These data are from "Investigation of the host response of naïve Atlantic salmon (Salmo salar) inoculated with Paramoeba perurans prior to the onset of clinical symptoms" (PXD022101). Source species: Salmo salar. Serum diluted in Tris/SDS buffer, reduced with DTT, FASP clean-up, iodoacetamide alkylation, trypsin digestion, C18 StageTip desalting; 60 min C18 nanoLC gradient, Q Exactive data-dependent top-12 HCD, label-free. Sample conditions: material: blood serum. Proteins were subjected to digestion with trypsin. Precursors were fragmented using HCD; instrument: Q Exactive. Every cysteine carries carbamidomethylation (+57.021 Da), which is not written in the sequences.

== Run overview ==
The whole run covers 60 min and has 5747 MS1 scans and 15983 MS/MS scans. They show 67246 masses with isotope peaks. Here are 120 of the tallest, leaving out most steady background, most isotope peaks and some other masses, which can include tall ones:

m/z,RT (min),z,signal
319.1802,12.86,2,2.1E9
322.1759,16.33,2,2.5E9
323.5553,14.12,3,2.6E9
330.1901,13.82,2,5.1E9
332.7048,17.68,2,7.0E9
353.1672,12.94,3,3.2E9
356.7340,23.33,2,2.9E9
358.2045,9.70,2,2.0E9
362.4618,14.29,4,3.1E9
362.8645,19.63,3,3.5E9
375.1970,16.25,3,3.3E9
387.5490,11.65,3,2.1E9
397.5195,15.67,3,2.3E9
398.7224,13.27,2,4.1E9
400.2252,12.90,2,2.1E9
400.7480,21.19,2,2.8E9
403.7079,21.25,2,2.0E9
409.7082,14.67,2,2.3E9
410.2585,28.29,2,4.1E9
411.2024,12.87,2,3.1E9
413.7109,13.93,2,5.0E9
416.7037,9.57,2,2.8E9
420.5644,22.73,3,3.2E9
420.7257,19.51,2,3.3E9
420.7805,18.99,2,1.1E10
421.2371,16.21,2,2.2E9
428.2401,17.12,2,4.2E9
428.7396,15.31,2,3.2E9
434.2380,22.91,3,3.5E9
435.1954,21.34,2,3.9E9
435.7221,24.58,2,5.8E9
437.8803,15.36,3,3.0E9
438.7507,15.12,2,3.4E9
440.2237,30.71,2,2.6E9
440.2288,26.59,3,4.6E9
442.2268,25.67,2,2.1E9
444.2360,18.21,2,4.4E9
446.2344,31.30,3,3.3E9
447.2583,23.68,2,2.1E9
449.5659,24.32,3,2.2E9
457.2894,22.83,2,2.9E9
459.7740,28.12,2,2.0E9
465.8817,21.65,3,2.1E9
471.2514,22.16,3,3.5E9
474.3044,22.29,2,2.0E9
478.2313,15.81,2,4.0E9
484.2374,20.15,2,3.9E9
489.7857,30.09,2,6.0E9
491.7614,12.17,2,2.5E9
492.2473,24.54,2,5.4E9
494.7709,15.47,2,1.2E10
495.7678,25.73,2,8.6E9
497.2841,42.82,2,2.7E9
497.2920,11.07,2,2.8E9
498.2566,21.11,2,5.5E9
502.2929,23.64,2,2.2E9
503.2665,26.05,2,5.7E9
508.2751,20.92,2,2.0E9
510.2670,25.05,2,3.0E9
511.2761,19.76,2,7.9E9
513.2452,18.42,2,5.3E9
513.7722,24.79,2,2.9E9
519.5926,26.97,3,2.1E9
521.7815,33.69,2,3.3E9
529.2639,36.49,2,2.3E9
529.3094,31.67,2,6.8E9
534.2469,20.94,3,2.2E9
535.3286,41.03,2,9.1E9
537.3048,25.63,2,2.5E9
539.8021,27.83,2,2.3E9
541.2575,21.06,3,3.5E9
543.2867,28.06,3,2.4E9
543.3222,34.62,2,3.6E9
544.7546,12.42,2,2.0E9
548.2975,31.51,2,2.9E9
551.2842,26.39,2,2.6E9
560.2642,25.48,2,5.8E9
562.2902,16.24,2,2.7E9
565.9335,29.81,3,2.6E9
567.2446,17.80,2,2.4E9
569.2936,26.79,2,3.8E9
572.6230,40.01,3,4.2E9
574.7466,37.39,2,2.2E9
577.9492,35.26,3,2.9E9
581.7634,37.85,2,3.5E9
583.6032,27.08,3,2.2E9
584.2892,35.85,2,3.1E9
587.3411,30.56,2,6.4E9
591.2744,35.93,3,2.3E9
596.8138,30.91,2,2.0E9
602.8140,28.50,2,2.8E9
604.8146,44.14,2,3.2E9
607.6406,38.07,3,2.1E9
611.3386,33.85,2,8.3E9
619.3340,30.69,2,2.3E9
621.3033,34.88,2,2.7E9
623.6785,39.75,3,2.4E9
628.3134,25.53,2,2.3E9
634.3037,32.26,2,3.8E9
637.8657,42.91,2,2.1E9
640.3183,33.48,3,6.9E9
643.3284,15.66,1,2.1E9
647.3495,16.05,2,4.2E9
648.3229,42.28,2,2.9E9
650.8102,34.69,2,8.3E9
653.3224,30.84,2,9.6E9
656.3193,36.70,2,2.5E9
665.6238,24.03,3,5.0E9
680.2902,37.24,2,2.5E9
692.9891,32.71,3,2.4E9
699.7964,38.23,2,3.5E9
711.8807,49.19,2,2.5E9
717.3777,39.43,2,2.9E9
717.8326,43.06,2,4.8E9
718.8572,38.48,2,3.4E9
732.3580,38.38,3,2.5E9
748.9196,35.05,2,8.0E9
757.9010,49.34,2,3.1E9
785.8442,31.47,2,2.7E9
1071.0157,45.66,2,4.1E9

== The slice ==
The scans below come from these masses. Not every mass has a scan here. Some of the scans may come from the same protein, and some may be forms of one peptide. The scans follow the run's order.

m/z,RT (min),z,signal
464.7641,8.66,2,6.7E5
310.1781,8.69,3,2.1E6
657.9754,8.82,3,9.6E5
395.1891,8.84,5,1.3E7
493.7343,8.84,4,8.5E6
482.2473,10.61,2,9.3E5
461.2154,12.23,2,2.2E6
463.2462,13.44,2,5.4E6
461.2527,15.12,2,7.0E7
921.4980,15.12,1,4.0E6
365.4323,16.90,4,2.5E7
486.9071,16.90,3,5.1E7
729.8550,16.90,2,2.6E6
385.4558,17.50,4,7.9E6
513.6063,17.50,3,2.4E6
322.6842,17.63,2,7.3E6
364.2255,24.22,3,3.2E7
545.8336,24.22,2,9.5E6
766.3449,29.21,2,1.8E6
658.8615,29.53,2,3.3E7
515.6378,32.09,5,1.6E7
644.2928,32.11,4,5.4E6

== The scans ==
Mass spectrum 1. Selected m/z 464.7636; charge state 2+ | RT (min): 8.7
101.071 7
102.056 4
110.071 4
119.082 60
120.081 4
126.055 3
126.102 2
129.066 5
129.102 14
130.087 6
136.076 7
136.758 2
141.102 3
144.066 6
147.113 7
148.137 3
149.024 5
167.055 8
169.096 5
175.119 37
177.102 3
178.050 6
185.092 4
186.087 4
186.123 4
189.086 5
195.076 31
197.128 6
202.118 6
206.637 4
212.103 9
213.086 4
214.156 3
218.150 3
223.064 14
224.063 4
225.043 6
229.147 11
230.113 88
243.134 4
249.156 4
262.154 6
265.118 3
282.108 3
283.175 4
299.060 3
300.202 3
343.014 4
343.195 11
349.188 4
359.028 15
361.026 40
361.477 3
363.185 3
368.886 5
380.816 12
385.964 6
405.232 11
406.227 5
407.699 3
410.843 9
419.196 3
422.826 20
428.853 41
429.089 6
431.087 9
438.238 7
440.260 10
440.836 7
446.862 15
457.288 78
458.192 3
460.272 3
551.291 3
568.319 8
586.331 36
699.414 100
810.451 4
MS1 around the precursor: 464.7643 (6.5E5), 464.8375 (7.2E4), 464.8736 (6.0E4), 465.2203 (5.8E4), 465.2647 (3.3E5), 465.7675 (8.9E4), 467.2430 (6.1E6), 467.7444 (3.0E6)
Suggested sequence: TQLEGKPR
Conf.: 0.90
Source protein: non-specific serine/threonine protein kinase (LOC106571171, A0A1S3M839)
Peak labels:
ion	m/z
imm(Q)	101.07
imm(E)	102.06
y1	175.12
internal GK	186.12
a2	202.12
b2-H2O	212.10
b2-NH3	213.09
y4++	229.15
b2	230.11
internal LE	243.13
internal GKP	283.18
b3	343.20
y7-H2O++	405.23
y4-NH3	440.26
y4	457.29
y5-H2O	568.32
y5	586.33
y6	699.41
y7-NH3	810.45

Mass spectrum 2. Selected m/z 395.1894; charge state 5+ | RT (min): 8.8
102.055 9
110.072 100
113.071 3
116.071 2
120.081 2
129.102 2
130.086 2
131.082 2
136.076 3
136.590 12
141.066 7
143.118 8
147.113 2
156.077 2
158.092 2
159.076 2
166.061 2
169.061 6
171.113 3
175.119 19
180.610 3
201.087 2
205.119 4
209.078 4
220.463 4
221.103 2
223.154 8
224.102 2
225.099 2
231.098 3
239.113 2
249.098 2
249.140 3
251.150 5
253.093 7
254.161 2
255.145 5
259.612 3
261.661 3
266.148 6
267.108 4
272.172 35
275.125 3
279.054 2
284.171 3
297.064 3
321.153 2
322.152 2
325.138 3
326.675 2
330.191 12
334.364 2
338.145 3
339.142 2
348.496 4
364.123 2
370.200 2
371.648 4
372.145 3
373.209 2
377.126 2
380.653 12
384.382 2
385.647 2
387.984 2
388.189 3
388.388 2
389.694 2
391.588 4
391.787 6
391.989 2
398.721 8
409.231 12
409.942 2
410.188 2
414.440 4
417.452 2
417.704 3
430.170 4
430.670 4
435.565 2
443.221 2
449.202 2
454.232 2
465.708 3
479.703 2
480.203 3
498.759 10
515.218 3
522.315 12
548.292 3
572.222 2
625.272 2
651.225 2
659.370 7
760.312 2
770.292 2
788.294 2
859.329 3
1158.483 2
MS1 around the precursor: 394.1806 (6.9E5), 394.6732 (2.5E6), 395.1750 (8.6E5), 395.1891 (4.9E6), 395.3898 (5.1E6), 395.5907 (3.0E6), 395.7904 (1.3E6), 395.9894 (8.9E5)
Suggested sequence: EGTEHDHAVAEHHIHPR
Conf.: 0.99
Source protein: Coagulation factor IX (f9b, A0A1S3RIB5)
Peak labels:
ion	m/z
a1	102.06
imm(H)	110.07
y2++	136.59
internal AV-CO	143.12
y1-NH3	158.09
a2	159.08
b2-H2O	169.06
internal AV	171.11
y1	175.12
internal AE	201.09
y3++	205.12
y5+++	220.46
internal HI-CO	223.15
internal HD-CO	225.10
internal TE	231.10
internal EH-CO	239.11
internal EH-H2O	249.10
internal HI	251.15
internal HD	253.09
y2-H2O	254.16
y2-NH3	255.15
y4++	261.66
y6+++	266.15
internal EH	267.11
y2	272.17
internal HH	275.13
y5++	330.19
internal AEH	338.15
precursor-H2O^5	391.59
precursor-NH3^5	391.79
precursor-NH3^5 M+1	391.99
y6++	398.72
y3	409.23
b8-H2O++	430.17
b8-H2O++ M+1	430.67
y7-H2O++	454.23
b9-H2O++	479.70
b9-H2O++ M+1	480.20
y8++	498.76
b10-H2O++	515.22
y4	522.32
y9++	548.29
y5	659.37
b7-H2O	788.29
b8-H2O	859.33
b11-H2O	1158.48

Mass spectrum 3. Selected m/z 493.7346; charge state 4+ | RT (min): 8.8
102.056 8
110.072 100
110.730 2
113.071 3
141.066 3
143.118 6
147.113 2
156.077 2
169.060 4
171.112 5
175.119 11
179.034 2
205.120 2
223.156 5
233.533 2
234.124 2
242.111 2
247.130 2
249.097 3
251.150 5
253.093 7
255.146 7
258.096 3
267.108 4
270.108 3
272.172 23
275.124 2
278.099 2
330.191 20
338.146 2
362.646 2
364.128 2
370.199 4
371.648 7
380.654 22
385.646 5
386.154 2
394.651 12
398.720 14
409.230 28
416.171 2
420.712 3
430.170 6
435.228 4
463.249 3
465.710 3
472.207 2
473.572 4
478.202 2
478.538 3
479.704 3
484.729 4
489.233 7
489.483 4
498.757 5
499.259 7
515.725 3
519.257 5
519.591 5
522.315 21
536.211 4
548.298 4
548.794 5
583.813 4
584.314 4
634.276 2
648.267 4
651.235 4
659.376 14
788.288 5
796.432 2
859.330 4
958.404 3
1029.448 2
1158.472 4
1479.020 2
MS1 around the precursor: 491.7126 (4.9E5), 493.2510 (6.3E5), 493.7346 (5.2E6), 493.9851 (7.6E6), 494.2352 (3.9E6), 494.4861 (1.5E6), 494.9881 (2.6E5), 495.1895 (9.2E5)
Same neutral mass as scan 2, in a different charge state and at about the same time. The peaks in common include that scan's y3, y3++, y4, y5, y5++, y6++, y8++ and y9++.
Suggested sequence: EGTEHDHAVAEHHIHPR
Conf.: 0.99
Source protein: Coagulation factor IX (f9b, A0A1S3RIB5)
Peak labels:
ion	m/z
a1	102.06
imm(H)	110.07
internal AV-CO	143.12
b2-H2O	169.06
internal AV	171.11
y1	175.12
y3++	205.12
internal HI-CO	223.16
internal HH-CO	247.13
internal EH-H2O	249.10
internal HI	251.15
internal HD	253.09
y2-NH3	255.15
internal EH	267.11
b3-H2O	270.11
y2	272.17
internal HH	275.12
y5++	330.19
internal AEH	338.15
b7-H2O++	394.65
y6++	398.72
y3	409.23
b8-H2O++	430.17
y11+++	435.23
y12+++	473.57
b9-H2O++	479.70
precursor-H2O++++	489.23
precursor-NH3++++	489.48
y8++	498.76
y13+++	519.26
y13+++ M+1	519.59
y4	522.32
b5-H2O	536.21
y9++	548.30
y10++	583.81
y10++ M+1	584.31
b12-H2O++	648.27
b6-H2O	651.24
y5	659.38
b7-H2O	788.29
y6	796.43
b8-H2O	859.33
b9-H2O	958.40
b10-H2O	1029.45
b11-H2O	1158.47

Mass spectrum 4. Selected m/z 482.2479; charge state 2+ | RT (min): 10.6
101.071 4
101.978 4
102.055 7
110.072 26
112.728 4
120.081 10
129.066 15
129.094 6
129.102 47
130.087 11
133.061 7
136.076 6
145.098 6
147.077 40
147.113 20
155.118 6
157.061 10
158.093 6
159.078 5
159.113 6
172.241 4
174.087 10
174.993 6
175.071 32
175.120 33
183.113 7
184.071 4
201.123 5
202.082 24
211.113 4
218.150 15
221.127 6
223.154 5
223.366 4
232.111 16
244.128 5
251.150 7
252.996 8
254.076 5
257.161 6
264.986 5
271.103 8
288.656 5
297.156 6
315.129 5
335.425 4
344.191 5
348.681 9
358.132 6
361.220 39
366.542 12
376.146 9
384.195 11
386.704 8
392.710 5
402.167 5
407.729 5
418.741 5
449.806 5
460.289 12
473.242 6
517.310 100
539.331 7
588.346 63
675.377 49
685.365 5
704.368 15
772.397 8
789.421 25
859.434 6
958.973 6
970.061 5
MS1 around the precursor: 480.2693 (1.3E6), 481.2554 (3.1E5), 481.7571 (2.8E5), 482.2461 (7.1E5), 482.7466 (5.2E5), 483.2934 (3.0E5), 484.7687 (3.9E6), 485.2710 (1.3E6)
Suggested sequence: SSNSAGVSVR
Conf.: 0.99
Source protein: Phosphatidylcholine-sterol acyltransferase (LOC106586453, A0A1S3PNN7)
Peak labels:
ion	m/z
internal AG-CO	101.07
internal AG	129.07
a2	147.08
b2-H2O	157.06
y1-NH3	158.09
internal SA	159.08
internal SN-CO	174.09
b2	175.07
y1	175.12
internal SN-H2O	184.07
internal SN	202.08
internal GVS	244.13
y2-NH3	257.16
b3-H2O	271.10
y3-NH3	344.19
b4-H2O	358.13
y3	361.22
b4	376.15
y8-NH3++	386.70
y4	460.29
precursor-H2O++	473.24
y5	517.31
y6	588.35
y7	675.38
y8-NH3	772.40
y8	789.42
y9-NH3	859.43

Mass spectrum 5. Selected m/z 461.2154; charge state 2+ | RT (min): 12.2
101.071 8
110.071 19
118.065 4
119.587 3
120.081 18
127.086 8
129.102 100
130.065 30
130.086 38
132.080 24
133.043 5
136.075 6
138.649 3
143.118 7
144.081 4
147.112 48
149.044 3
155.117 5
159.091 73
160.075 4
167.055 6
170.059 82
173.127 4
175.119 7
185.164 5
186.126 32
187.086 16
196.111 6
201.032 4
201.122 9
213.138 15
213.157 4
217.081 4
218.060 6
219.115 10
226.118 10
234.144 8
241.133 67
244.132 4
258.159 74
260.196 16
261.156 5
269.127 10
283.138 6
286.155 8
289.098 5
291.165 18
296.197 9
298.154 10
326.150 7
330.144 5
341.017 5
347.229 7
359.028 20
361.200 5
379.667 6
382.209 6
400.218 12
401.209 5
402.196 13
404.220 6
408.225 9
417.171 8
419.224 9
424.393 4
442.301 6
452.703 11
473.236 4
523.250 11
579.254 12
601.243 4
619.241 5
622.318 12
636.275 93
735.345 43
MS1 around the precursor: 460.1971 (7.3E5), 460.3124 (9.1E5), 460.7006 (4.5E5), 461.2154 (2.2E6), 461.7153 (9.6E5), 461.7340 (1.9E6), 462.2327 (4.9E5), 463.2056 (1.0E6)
Suggested sequence: WVGCQGSK
Conf.: 0.99
Source protein: Sulfhydryl oxidase (LOC106584316, A0A1S3PBL0)
Peak labels:
ion	m/z
imm(Q)	101.07
y1-H2O	129.10
y1-NH3	130.09
imm(C(cam))	133.04
y1	147.11
imm(W)	159.09
y2	234.14
a2	258.16
b2	286.16
y3	291.17
y4-H2O	401.21
y4-NH3	402.20
y4	419.22
precursor-NH3++	452.70
y5	579.25
y6	636.28
y7	735.35

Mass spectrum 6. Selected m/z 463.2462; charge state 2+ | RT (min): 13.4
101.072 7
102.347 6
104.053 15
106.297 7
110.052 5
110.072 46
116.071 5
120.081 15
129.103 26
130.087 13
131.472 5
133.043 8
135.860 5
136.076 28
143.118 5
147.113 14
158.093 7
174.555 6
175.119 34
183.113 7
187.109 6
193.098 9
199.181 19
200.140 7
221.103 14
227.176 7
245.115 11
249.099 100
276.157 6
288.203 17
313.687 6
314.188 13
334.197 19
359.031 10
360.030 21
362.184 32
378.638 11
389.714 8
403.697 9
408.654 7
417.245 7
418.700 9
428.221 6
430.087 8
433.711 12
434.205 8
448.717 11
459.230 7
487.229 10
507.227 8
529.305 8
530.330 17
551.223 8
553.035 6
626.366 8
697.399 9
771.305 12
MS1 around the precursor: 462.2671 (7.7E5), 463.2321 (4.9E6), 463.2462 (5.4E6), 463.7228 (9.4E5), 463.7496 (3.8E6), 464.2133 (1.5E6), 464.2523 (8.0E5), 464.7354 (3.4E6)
Suggested sequence: not identified

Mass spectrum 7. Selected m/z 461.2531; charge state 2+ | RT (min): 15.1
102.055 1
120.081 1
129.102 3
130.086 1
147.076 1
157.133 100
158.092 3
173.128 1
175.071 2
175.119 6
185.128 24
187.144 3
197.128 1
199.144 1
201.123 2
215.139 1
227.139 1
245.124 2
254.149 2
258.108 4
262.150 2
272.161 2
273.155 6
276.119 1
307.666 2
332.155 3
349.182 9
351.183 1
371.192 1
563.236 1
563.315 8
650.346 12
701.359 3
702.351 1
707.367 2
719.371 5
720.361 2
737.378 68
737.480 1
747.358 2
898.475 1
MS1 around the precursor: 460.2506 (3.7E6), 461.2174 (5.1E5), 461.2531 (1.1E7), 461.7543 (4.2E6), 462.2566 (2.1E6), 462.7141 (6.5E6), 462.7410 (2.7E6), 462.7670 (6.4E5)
Suggested sequence: AISSTLSSR
Conf.: 0.99
Source protein: Coagulation factor IX (f9b, A0A1S3RIB5)
Peak labels:
ion	m/z
internal SS-CO	147.08
a2	157.13
y1-NH3	158.09
internal IS-CO	173.13
internal SS	175.07
y1	175.12
b2	185.13
internal TL-CO	187.14
internal TL-H2O	197.13
internal IS	201.12
internal TL	215.14
y2-NH3	245.12
b3-H2O	254.15
internal SST-H2O	258.11
y2	262.15
b3	272.16
y5-H2O++	273.16
internal SST	276.12
y3-NH3	332.16
y3	349.18
y5	563.32
y6	650.35
y7-H2O	719.37
y7	737.38

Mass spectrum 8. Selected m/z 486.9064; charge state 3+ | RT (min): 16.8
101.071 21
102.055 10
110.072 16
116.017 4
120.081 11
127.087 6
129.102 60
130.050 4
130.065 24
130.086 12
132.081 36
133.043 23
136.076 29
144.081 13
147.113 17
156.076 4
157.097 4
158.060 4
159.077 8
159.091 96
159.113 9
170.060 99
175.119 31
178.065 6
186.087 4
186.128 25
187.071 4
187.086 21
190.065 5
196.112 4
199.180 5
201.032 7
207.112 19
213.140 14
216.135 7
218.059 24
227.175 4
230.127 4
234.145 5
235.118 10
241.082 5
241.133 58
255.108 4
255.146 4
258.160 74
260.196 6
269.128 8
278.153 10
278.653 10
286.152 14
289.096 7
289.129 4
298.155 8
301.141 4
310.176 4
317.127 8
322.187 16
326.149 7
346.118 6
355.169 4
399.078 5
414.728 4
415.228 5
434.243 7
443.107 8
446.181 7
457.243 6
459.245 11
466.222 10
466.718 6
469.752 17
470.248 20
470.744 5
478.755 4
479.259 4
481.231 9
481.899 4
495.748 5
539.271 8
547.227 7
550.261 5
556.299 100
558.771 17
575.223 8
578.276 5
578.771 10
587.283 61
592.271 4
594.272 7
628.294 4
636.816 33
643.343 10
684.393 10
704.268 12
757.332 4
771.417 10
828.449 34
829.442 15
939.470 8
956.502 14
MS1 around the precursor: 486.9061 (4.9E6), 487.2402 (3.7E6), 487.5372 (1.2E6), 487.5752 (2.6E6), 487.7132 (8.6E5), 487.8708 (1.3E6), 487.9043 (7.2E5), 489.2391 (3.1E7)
Against scan 5, this peptide measures about 537.28 Da heavier. The peaks in common include that scan's b2. Moved by the same mass: that scan's y1 to 684.39 (y5 here), y2 to 771.42 (y6 here), y3 to 828.45 (y7 here), y4 to 956.50 (y8 here).
Suggested sequence: WVGCQGSKPHFR
Conf.: 0.99
Source protein: Sulfhydryl oxidase (LOC106584316, A0A1S3PBL0)
Peak labels:
ion	m/z
imm(Q)	101.07
imm(H)	110.07
imm(F)	120.08
internal VG-CO	129.10
imm(C(cam))	133.04
internal VG	157.10
imm(W)	159.09
y1	175.12
internal QG	186.09
internal GC-CO	190.07
internal SK	216.14
internal GC	218.06
y3++	230.13
internal PH	235.12
a2	258.16
y4++	278.65
b2	286.15
internal CQ	289.10
internal VGC	317.13
y2	322.19
internal GCQ	346.12
y7++	414.73
y3	459.25
y8-H2O++	469.75
y8-NH3++	470.25
y8++	478.76
y8++ M+1	479.26
precursor-NH3+++	481.23
y4-NH3	539.27
y9-NH3++	550.26
y4	556.30
y9++	558.77
y10-H2O++	578.28
y10-NH3++	578.77
y10++	587.28
y11-NH3++	628.29
y11++	636.82
y5	684.39
y6	771.42
y7	828.45
y8-NH3	939.47
y8	956.50

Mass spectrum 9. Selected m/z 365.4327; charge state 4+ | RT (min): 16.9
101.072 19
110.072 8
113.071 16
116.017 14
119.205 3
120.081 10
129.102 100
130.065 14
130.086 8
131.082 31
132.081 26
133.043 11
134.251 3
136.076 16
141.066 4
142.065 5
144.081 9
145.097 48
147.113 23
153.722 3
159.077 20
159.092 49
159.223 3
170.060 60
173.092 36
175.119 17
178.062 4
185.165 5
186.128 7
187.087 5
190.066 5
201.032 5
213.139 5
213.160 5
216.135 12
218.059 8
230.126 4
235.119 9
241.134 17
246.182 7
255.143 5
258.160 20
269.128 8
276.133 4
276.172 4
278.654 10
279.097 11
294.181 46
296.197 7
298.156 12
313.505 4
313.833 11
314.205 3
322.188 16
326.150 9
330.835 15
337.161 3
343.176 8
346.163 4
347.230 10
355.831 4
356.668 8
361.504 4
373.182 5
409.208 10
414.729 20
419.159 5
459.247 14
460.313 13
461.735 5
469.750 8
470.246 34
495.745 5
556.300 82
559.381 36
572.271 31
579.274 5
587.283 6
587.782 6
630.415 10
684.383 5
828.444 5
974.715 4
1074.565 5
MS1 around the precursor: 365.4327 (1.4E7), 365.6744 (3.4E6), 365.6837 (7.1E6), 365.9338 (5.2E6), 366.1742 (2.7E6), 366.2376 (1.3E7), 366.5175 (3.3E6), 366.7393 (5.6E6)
The same neutral mass as scan 8, in a different charge state and at about the same time. The peaks in common include scan 8's y2, y3, y3++, y4, y4++, y7, y7++ and y10++.
Suggested sequence: WVGCQGSKPHFR
Conf.: 0.99
Source protein: Sulfhydryl oxidase (LOC106584316, A0A1S3PBL0)
Peak labels:
ion	m/z
imm(Q)	101.07
imm(H)	110.07
imm(F)	120.08
imm(C(cam))	133.04
imm(W)	159.09
y1	175.12
y3++	230.13
a2	258.16
y4++	278.65
y2	322.19
b3	343.18
y7++	414.73
y3	459.25
y8-H2O++	469.75
y8-NH3++	470.25
y4	556.30
y10++	587.28
y10++ M+1	587.78
y7	828.44

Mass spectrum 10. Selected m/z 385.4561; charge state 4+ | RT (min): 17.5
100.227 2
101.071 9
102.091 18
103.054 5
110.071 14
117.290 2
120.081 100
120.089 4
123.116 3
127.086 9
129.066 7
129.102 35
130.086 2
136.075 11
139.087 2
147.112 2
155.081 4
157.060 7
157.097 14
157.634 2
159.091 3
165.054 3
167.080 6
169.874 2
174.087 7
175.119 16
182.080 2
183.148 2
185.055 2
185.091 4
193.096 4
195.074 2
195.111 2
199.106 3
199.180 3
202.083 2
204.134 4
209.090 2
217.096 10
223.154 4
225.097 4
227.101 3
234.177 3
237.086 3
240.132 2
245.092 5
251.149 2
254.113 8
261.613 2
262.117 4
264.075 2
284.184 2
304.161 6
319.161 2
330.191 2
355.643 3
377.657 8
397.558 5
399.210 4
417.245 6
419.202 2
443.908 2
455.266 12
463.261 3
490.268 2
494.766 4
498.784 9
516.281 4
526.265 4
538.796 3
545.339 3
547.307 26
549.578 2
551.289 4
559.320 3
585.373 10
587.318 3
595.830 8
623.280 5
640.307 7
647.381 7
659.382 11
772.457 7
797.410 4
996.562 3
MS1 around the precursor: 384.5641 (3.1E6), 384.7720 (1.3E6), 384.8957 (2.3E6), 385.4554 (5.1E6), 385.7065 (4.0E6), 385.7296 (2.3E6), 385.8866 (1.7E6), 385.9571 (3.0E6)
Suggested sequence: FNSPPSHINKLER
Conf.: 0.99
Source protein: Uncharacterized protein zgc:193726 isoform X1 (zgc:193726, A0A1S3N003)
Peak labels:
ion	m/z
imm(H)	110.07
imm(F)	120.08
internal SP-CO	157.10
internal SP-H2O	167.08
internal NS-CO	174.09
y1	175.12
internal SP	185.09
internal PP	195.11
internal NS	202.08
internal HI-CO	223.15
internal SH	225.10
b2-NH3	245.09
internal HI	251.15
b2	262.12
y2	304.16
y5++	330.19
y10+++	397.56
y3	417.25
internal PPSH	419.20
y7++	455.27
y8-NH3++	490.27
y8++	498.78
y9-NH3++	538.80
y4	545.34
y9++	547.31
y10-NH3++	587.32
y10++	595.83
y5	659.38
y8	996.56

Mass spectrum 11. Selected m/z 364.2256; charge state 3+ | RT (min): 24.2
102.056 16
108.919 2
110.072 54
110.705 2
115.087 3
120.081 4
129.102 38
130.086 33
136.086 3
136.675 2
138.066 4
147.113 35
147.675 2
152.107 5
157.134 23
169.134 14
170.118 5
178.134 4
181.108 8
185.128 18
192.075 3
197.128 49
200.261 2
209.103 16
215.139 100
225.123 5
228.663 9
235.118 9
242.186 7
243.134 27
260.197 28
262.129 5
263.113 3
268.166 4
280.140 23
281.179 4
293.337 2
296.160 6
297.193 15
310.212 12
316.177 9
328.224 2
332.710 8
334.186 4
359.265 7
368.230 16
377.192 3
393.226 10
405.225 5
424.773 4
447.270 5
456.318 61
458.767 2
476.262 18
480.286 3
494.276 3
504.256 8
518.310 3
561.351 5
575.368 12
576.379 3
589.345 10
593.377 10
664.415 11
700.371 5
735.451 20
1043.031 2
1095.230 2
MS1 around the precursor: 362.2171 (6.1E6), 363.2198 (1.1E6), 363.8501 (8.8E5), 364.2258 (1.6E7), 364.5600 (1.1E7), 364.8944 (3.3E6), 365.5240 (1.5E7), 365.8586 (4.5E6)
Suggested sequence: LELAAHPVIK
Conf.: 0.99
Source protein: Sulfhydryl oxidase (LOC106584316, A0A1S3PBL0)
Peak labels:
ion	m/z
imm(E)	102.06
imm(H)	110.07
y1-H2O	129.10
y1-NH3	130.09
y1	147.11
internal LA-CO	157.13
internal PV-CO	169.13
internal AH-CO	181.11
internal LA	185.13
internal PV	197.13
internal AH	209.10
a2	215.14
b2-H2O	225.12
y4++	228.66
internal HP	235.12
y2-H2O	242.19
b2	243.13
y2	260.20
internal AAH	280.14
y5++	297.19
internal PVI	310.21
a3	328.22
y6++	332.71
internal HPV	334.19
y3	359.27
y7++	368.23
internal AAHP	377.19
internal LAAH	393.23
internal AHPV	405.23
y8++	424.77
internal HPVI	447.27
y4	456.32
b5-H2O	480.29
y5	593.38
y6	664.42
y7	735.45

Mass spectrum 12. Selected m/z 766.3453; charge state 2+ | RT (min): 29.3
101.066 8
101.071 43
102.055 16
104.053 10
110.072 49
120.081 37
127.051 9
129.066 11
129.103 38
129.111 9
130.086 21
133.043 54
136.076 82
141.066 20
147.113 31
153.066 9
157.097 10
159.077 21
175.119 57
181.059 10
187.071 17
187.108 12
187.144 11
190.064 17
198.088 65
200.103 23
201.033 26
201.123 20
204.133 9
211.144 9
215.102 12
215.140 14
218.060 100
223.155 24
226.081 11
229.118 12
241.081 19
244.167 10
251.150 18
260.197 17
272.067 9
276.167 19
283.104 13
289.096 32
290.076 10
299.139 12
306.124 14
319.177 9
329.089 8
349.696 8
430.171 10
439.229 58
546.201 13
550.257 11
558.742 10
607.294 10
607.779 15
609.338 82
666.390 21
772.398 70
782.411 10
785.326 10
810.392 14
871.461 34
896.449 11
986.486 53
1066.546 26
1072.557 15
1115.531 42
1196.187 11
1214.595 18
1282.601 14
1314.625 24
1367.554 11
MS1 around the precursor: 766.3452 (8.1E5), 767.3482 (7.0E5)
Suggested sequence: GCAQEDVYGIYTR
Conf.: 0.99
Source protein: Coagulation factor VII (LOC106574661, A0A1S3MTM9)
Peak labels:
ion	m/z
imm(Q)	101.07
imm(E)	102.06
imm(C(cam))	133.04
imm(Y)	136.08
y1	175.12
a2	190.06
b2	218.06
y2	276.17
b3	289.10
y3	439.23
b5	546.20
y5	609.34
y6	772.40
y7	871.46
y8	986.49
y9	1115.53
y11	1314.63

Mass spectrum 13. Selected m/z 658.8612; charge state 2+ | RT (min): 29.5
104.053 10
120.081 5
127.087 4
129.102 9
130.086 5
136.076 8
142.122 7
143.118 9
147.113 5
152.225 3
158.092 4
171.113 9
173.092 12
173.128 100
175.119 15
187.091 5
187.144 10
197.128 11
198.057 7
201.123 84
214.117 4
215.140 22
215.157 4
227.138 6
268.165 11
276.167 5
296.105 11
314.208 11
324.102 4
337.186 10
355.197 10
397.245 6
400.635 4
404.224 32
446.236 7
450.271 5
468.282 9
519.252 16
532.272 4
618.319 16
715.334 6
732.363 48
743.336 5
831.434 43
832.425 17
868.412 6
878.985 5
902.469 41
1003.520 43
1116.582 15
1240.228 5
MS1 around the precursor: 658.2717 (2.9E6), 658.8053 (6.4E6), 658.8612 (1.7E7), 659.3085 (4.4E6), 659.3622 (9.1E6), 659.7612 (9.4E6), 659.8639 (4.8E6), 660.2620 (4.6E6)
Suggested sequence: SIITAVNVDQTR
Conf.: 0.99
Source protein: Coagulation factor IX (f9b, A0A1S3RIB5)
Peak labels:
ion	m/z
internal AV-CO	143.12
y1-NH3	158.09
internal AV	171.11
internal TA	173.09
a2	173.13
y1	175.12
internal IT-CO	187.14
internal IT-H2O	197.13
b2	201.12
internal VN	214.12
internal IT	215.14
y2	276.17
b3	314.21
b4-H2O	397.25
y3	404.22
b5-H2O	468.28
y4	519.25
y5	618.32
y6-NH3	715.33
y6	732.36
y7	831.43
y8	902.47
y9	1003.52

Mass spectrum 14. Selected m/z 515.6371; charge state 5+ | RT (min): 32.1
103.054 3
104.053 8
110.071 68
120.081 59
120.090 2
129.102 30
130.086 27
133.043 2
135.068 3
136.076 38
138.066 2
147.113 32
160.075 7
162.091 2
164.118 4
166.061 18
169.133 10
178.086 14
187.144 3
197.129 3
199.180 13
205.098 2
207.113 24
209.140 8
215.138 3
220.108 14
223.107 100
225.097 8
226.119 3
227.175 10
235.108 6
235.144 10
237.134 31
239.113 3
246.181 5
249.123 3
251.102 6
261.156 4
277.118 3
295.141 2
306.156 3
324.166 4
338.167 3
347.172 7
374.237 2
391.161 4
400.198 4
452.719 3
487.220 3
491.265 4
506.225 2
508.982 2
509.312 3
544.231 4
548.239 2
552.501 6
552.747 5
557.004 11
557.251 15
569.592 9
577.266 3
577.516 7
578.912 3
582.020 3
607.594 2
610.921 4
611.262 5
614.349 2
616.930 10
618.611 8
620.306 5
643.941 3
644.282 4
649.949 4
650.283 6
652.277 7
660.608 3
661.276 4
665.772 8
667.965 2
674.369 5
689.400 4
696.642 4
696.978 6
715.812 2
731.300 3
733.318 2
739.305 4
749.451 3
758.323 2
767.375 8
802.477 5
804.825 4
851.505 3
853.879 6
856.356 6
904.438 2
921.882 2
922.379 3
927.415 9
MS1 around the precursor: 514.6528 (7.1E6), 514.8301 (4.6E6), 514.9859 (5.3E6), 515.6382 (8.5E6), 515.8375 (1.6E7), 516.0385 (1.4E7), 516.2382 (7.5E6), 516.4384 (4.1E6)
Suggested sequence: SYVHSFFGCRPCATHFENMVK
Conf.: 0.99
Source protein: Sulfhydryl oxidase (LOC106584316, A0A1S3PBL0)
Peak labels:
ion	m/z
imm(M)	104.05
imm(H)	110.07
imm(F)	120.08
y1-H2O	129.10
y1-NH3	130.09
imm(C(cam))	133.04
imm(Y)	136.08
y1	147.11
internal FG	205.10
internal SF-CO	207.11
internal VH-CO	209.14
a2	223.11
internal HS	225.10
internal SF	235.11
internal VH	237.13
internal TH	239.11
y2	246.18
internal FE-CO	249.12
b2	251.10
internal FE	277.12
internal VHS-H2O	306.16
internal VHS	324.17
internal FEN	391.16
internal YVH	400.20
y7++	452.72
y4	491.27
y14+++	569.59
y15+++	618.61
y5	620.31
y17+++	696.64
y17+++ M+1	696.98
b18+++	733.32
y6	767.38
y14++	853.88
y7	904.44
y15++	927.42

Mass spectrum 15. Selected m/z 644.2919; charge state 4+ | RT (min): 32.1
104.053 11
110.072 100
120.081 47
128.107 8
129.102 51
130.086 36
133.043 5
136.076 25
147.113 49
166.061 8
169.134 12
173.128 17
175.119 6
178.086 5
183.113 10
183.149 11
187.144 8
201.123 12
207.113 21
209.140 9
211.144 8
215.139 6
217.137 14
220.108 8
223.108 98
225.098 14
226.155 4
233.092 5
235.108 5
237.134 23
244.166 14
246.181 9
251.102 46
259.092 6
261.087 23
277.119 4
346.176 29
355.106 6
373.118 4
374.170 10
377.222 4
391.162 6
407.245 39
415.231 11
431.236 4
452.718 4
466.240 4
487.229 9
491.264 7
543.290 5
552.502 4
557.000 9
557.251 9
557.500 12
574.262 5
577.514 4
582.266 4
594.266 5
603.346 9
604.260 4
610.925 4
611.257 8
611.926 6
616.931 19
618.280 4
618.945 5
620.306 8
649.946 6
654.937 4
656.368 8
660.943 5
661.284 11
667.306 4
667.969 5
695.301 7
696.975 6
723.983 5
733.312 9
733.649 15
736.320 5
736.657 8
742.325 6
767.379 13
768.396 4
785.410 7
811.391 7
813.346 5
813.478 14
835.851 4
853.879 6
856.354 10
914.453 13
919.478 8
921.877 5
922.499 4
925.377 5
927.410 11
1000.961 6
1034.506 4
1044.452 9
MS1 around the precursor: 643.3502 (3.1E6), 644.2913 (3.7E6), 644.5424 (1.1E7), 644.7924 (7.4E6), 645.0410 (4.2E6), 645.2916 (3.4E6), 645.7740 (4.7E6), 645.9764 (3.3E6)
Same neutral mass as scan 14, at another charge and at about the same time. Recurring here: that scan's y1, y2, y4, y5, y6, y7++, y14++ and y15++.
Suggested sequence: SYVHSFFGCRPCATHFENMVK
Conf.: 0.99
Source protein: Sulfhydryl oxidase (LOC106584316, A0A1S3PBL0)
Peak labels:
ion	m/z
imm(M)	104.05
imm(H)	110.07
imm(F)	120.08
y1-H2O	129.10
y1-NH3	130.09
imm(C(cam))	133.04
imm(Y)	136.08
y1	147.11
internal SF-CO	207.11
internal VH-CO	209.14
a2	223.11
internal HS	225.10
b2-H2O	233.09
internal SF	235.11
internal VH	237.13
y2	246.18
b2	251.10
internal FE	277.12
y3	377.22
internal FEN	391.16
y7++	452.72
b4	487.23
y4	491.26
y18++++	557.00
y18++++ M+1	557.25
y18++++ M+2	557.50
b5	574.26
y5	620.31
b11-NH3++	661.28
y11++	667.31
b17+++	695.30
b18+++	733.31
b18+++ M+1	733.65
y18+++	742.33
y6	767.38
b14++	835.85
y14++	853.88
y15++	927.41
y16++	1000.96
y17++	1044.45

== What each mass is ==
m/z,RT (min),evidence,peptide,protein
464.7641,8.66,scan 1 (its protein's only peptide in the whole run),TQLEGKPR,non-specific serine/threonine protein kinase (A0A1S3M839) (rests on one peptide)
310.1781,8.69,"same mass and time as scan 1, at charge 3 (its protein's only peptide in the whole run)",TQLEGKPR,non-specific serine/threonine protein kinase (A0A1S3M839) (rests on one peptide)
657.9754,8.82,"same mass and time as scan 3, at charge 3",EGTEHDHAVAEHHIHPR,f9b
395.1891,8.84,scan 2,EGTEHDHAVAEHHIHPR,f9b
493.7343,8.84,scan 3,EGTEHDHAVAEHHIHPR,f9b
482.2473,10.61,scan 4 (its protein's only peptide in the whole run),SSNSAGVSVR,Phosphatidylcholine-sterol acyltransferase (A0A1S3PNN7) (rests on one peptide)
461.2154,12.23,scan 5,WVGCQGSK,Sulfhydryl oxidase (A0A1S3PBL0)
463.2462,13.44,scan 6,no label,-
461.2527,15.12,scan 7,AISSTLSSR,f9b
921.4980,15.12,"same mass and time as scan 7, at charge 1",AISSTLSSR,f9b
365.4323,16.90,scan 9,WVGCQGSKPHFR,Sulfhydryl oxidase (A0A1S3PBL0)
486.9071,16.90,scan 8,WVGCQGSKPHFR,Sulfhydryl oxidase (A0A1S3PBL0)
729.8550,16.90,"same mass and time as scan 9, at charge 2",WVGCQGSKPHFR,Sulfhydryl oxidase (A0A1S3PBL0)
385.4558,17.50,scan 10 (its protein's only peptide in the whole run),FNSPPSHINKLER,Uncharacterized protein zgc:193726 isoform X1 (A0A1S3N003) (rests on one peptide)
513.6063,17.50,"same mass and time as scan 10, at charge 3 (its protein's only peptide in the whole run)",FNSPPSHINKLER,Uncharacterized protein zgc:193726 isoform X1 (A0A1S3N003) (rests on one peptide)
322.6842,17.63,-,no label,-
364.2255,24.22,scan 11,LELAAHPVIK,Sulfhydryl oxidase (A0A1S3PBL0)
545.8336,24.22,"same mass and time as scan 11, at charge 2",LELAAHPVIK,Sulfhydryl oxidase (A0A1S3PBL0)
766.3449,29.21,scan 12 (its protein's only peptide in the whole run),GCAQEDVYGIYTR,Coagulation factor VII (A0A1S3MTM9) (rests on one peptide)
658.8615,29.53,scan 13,SIITAVNVDQTR,f9b
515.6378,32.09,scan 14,SYVHSFFGCRPCATHFENMVK,Sulfhydryl oxidase (A0A1S3PBL0)
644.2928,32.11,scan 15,SYVHSFFGCRPCATHFENMVK,Sulfhydryl oxidase (A0A1S3PBL0)

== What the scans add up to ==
- Scans 2, 3, 7 and 13: 3 peptides of Coagulation factor IX (f9b, A0A1S3RIB5). These scans cover residues 180-200 and 341-357 of its 525 residues.
- Scans 5, 8, 9, 11, 14 and 15: 4 peptides of Sulfhydryl oxidase (LOC106584316, A0A1S3PBL0). These scans cover residues 324-333, 402-413 and 447-467 of its 812 residues.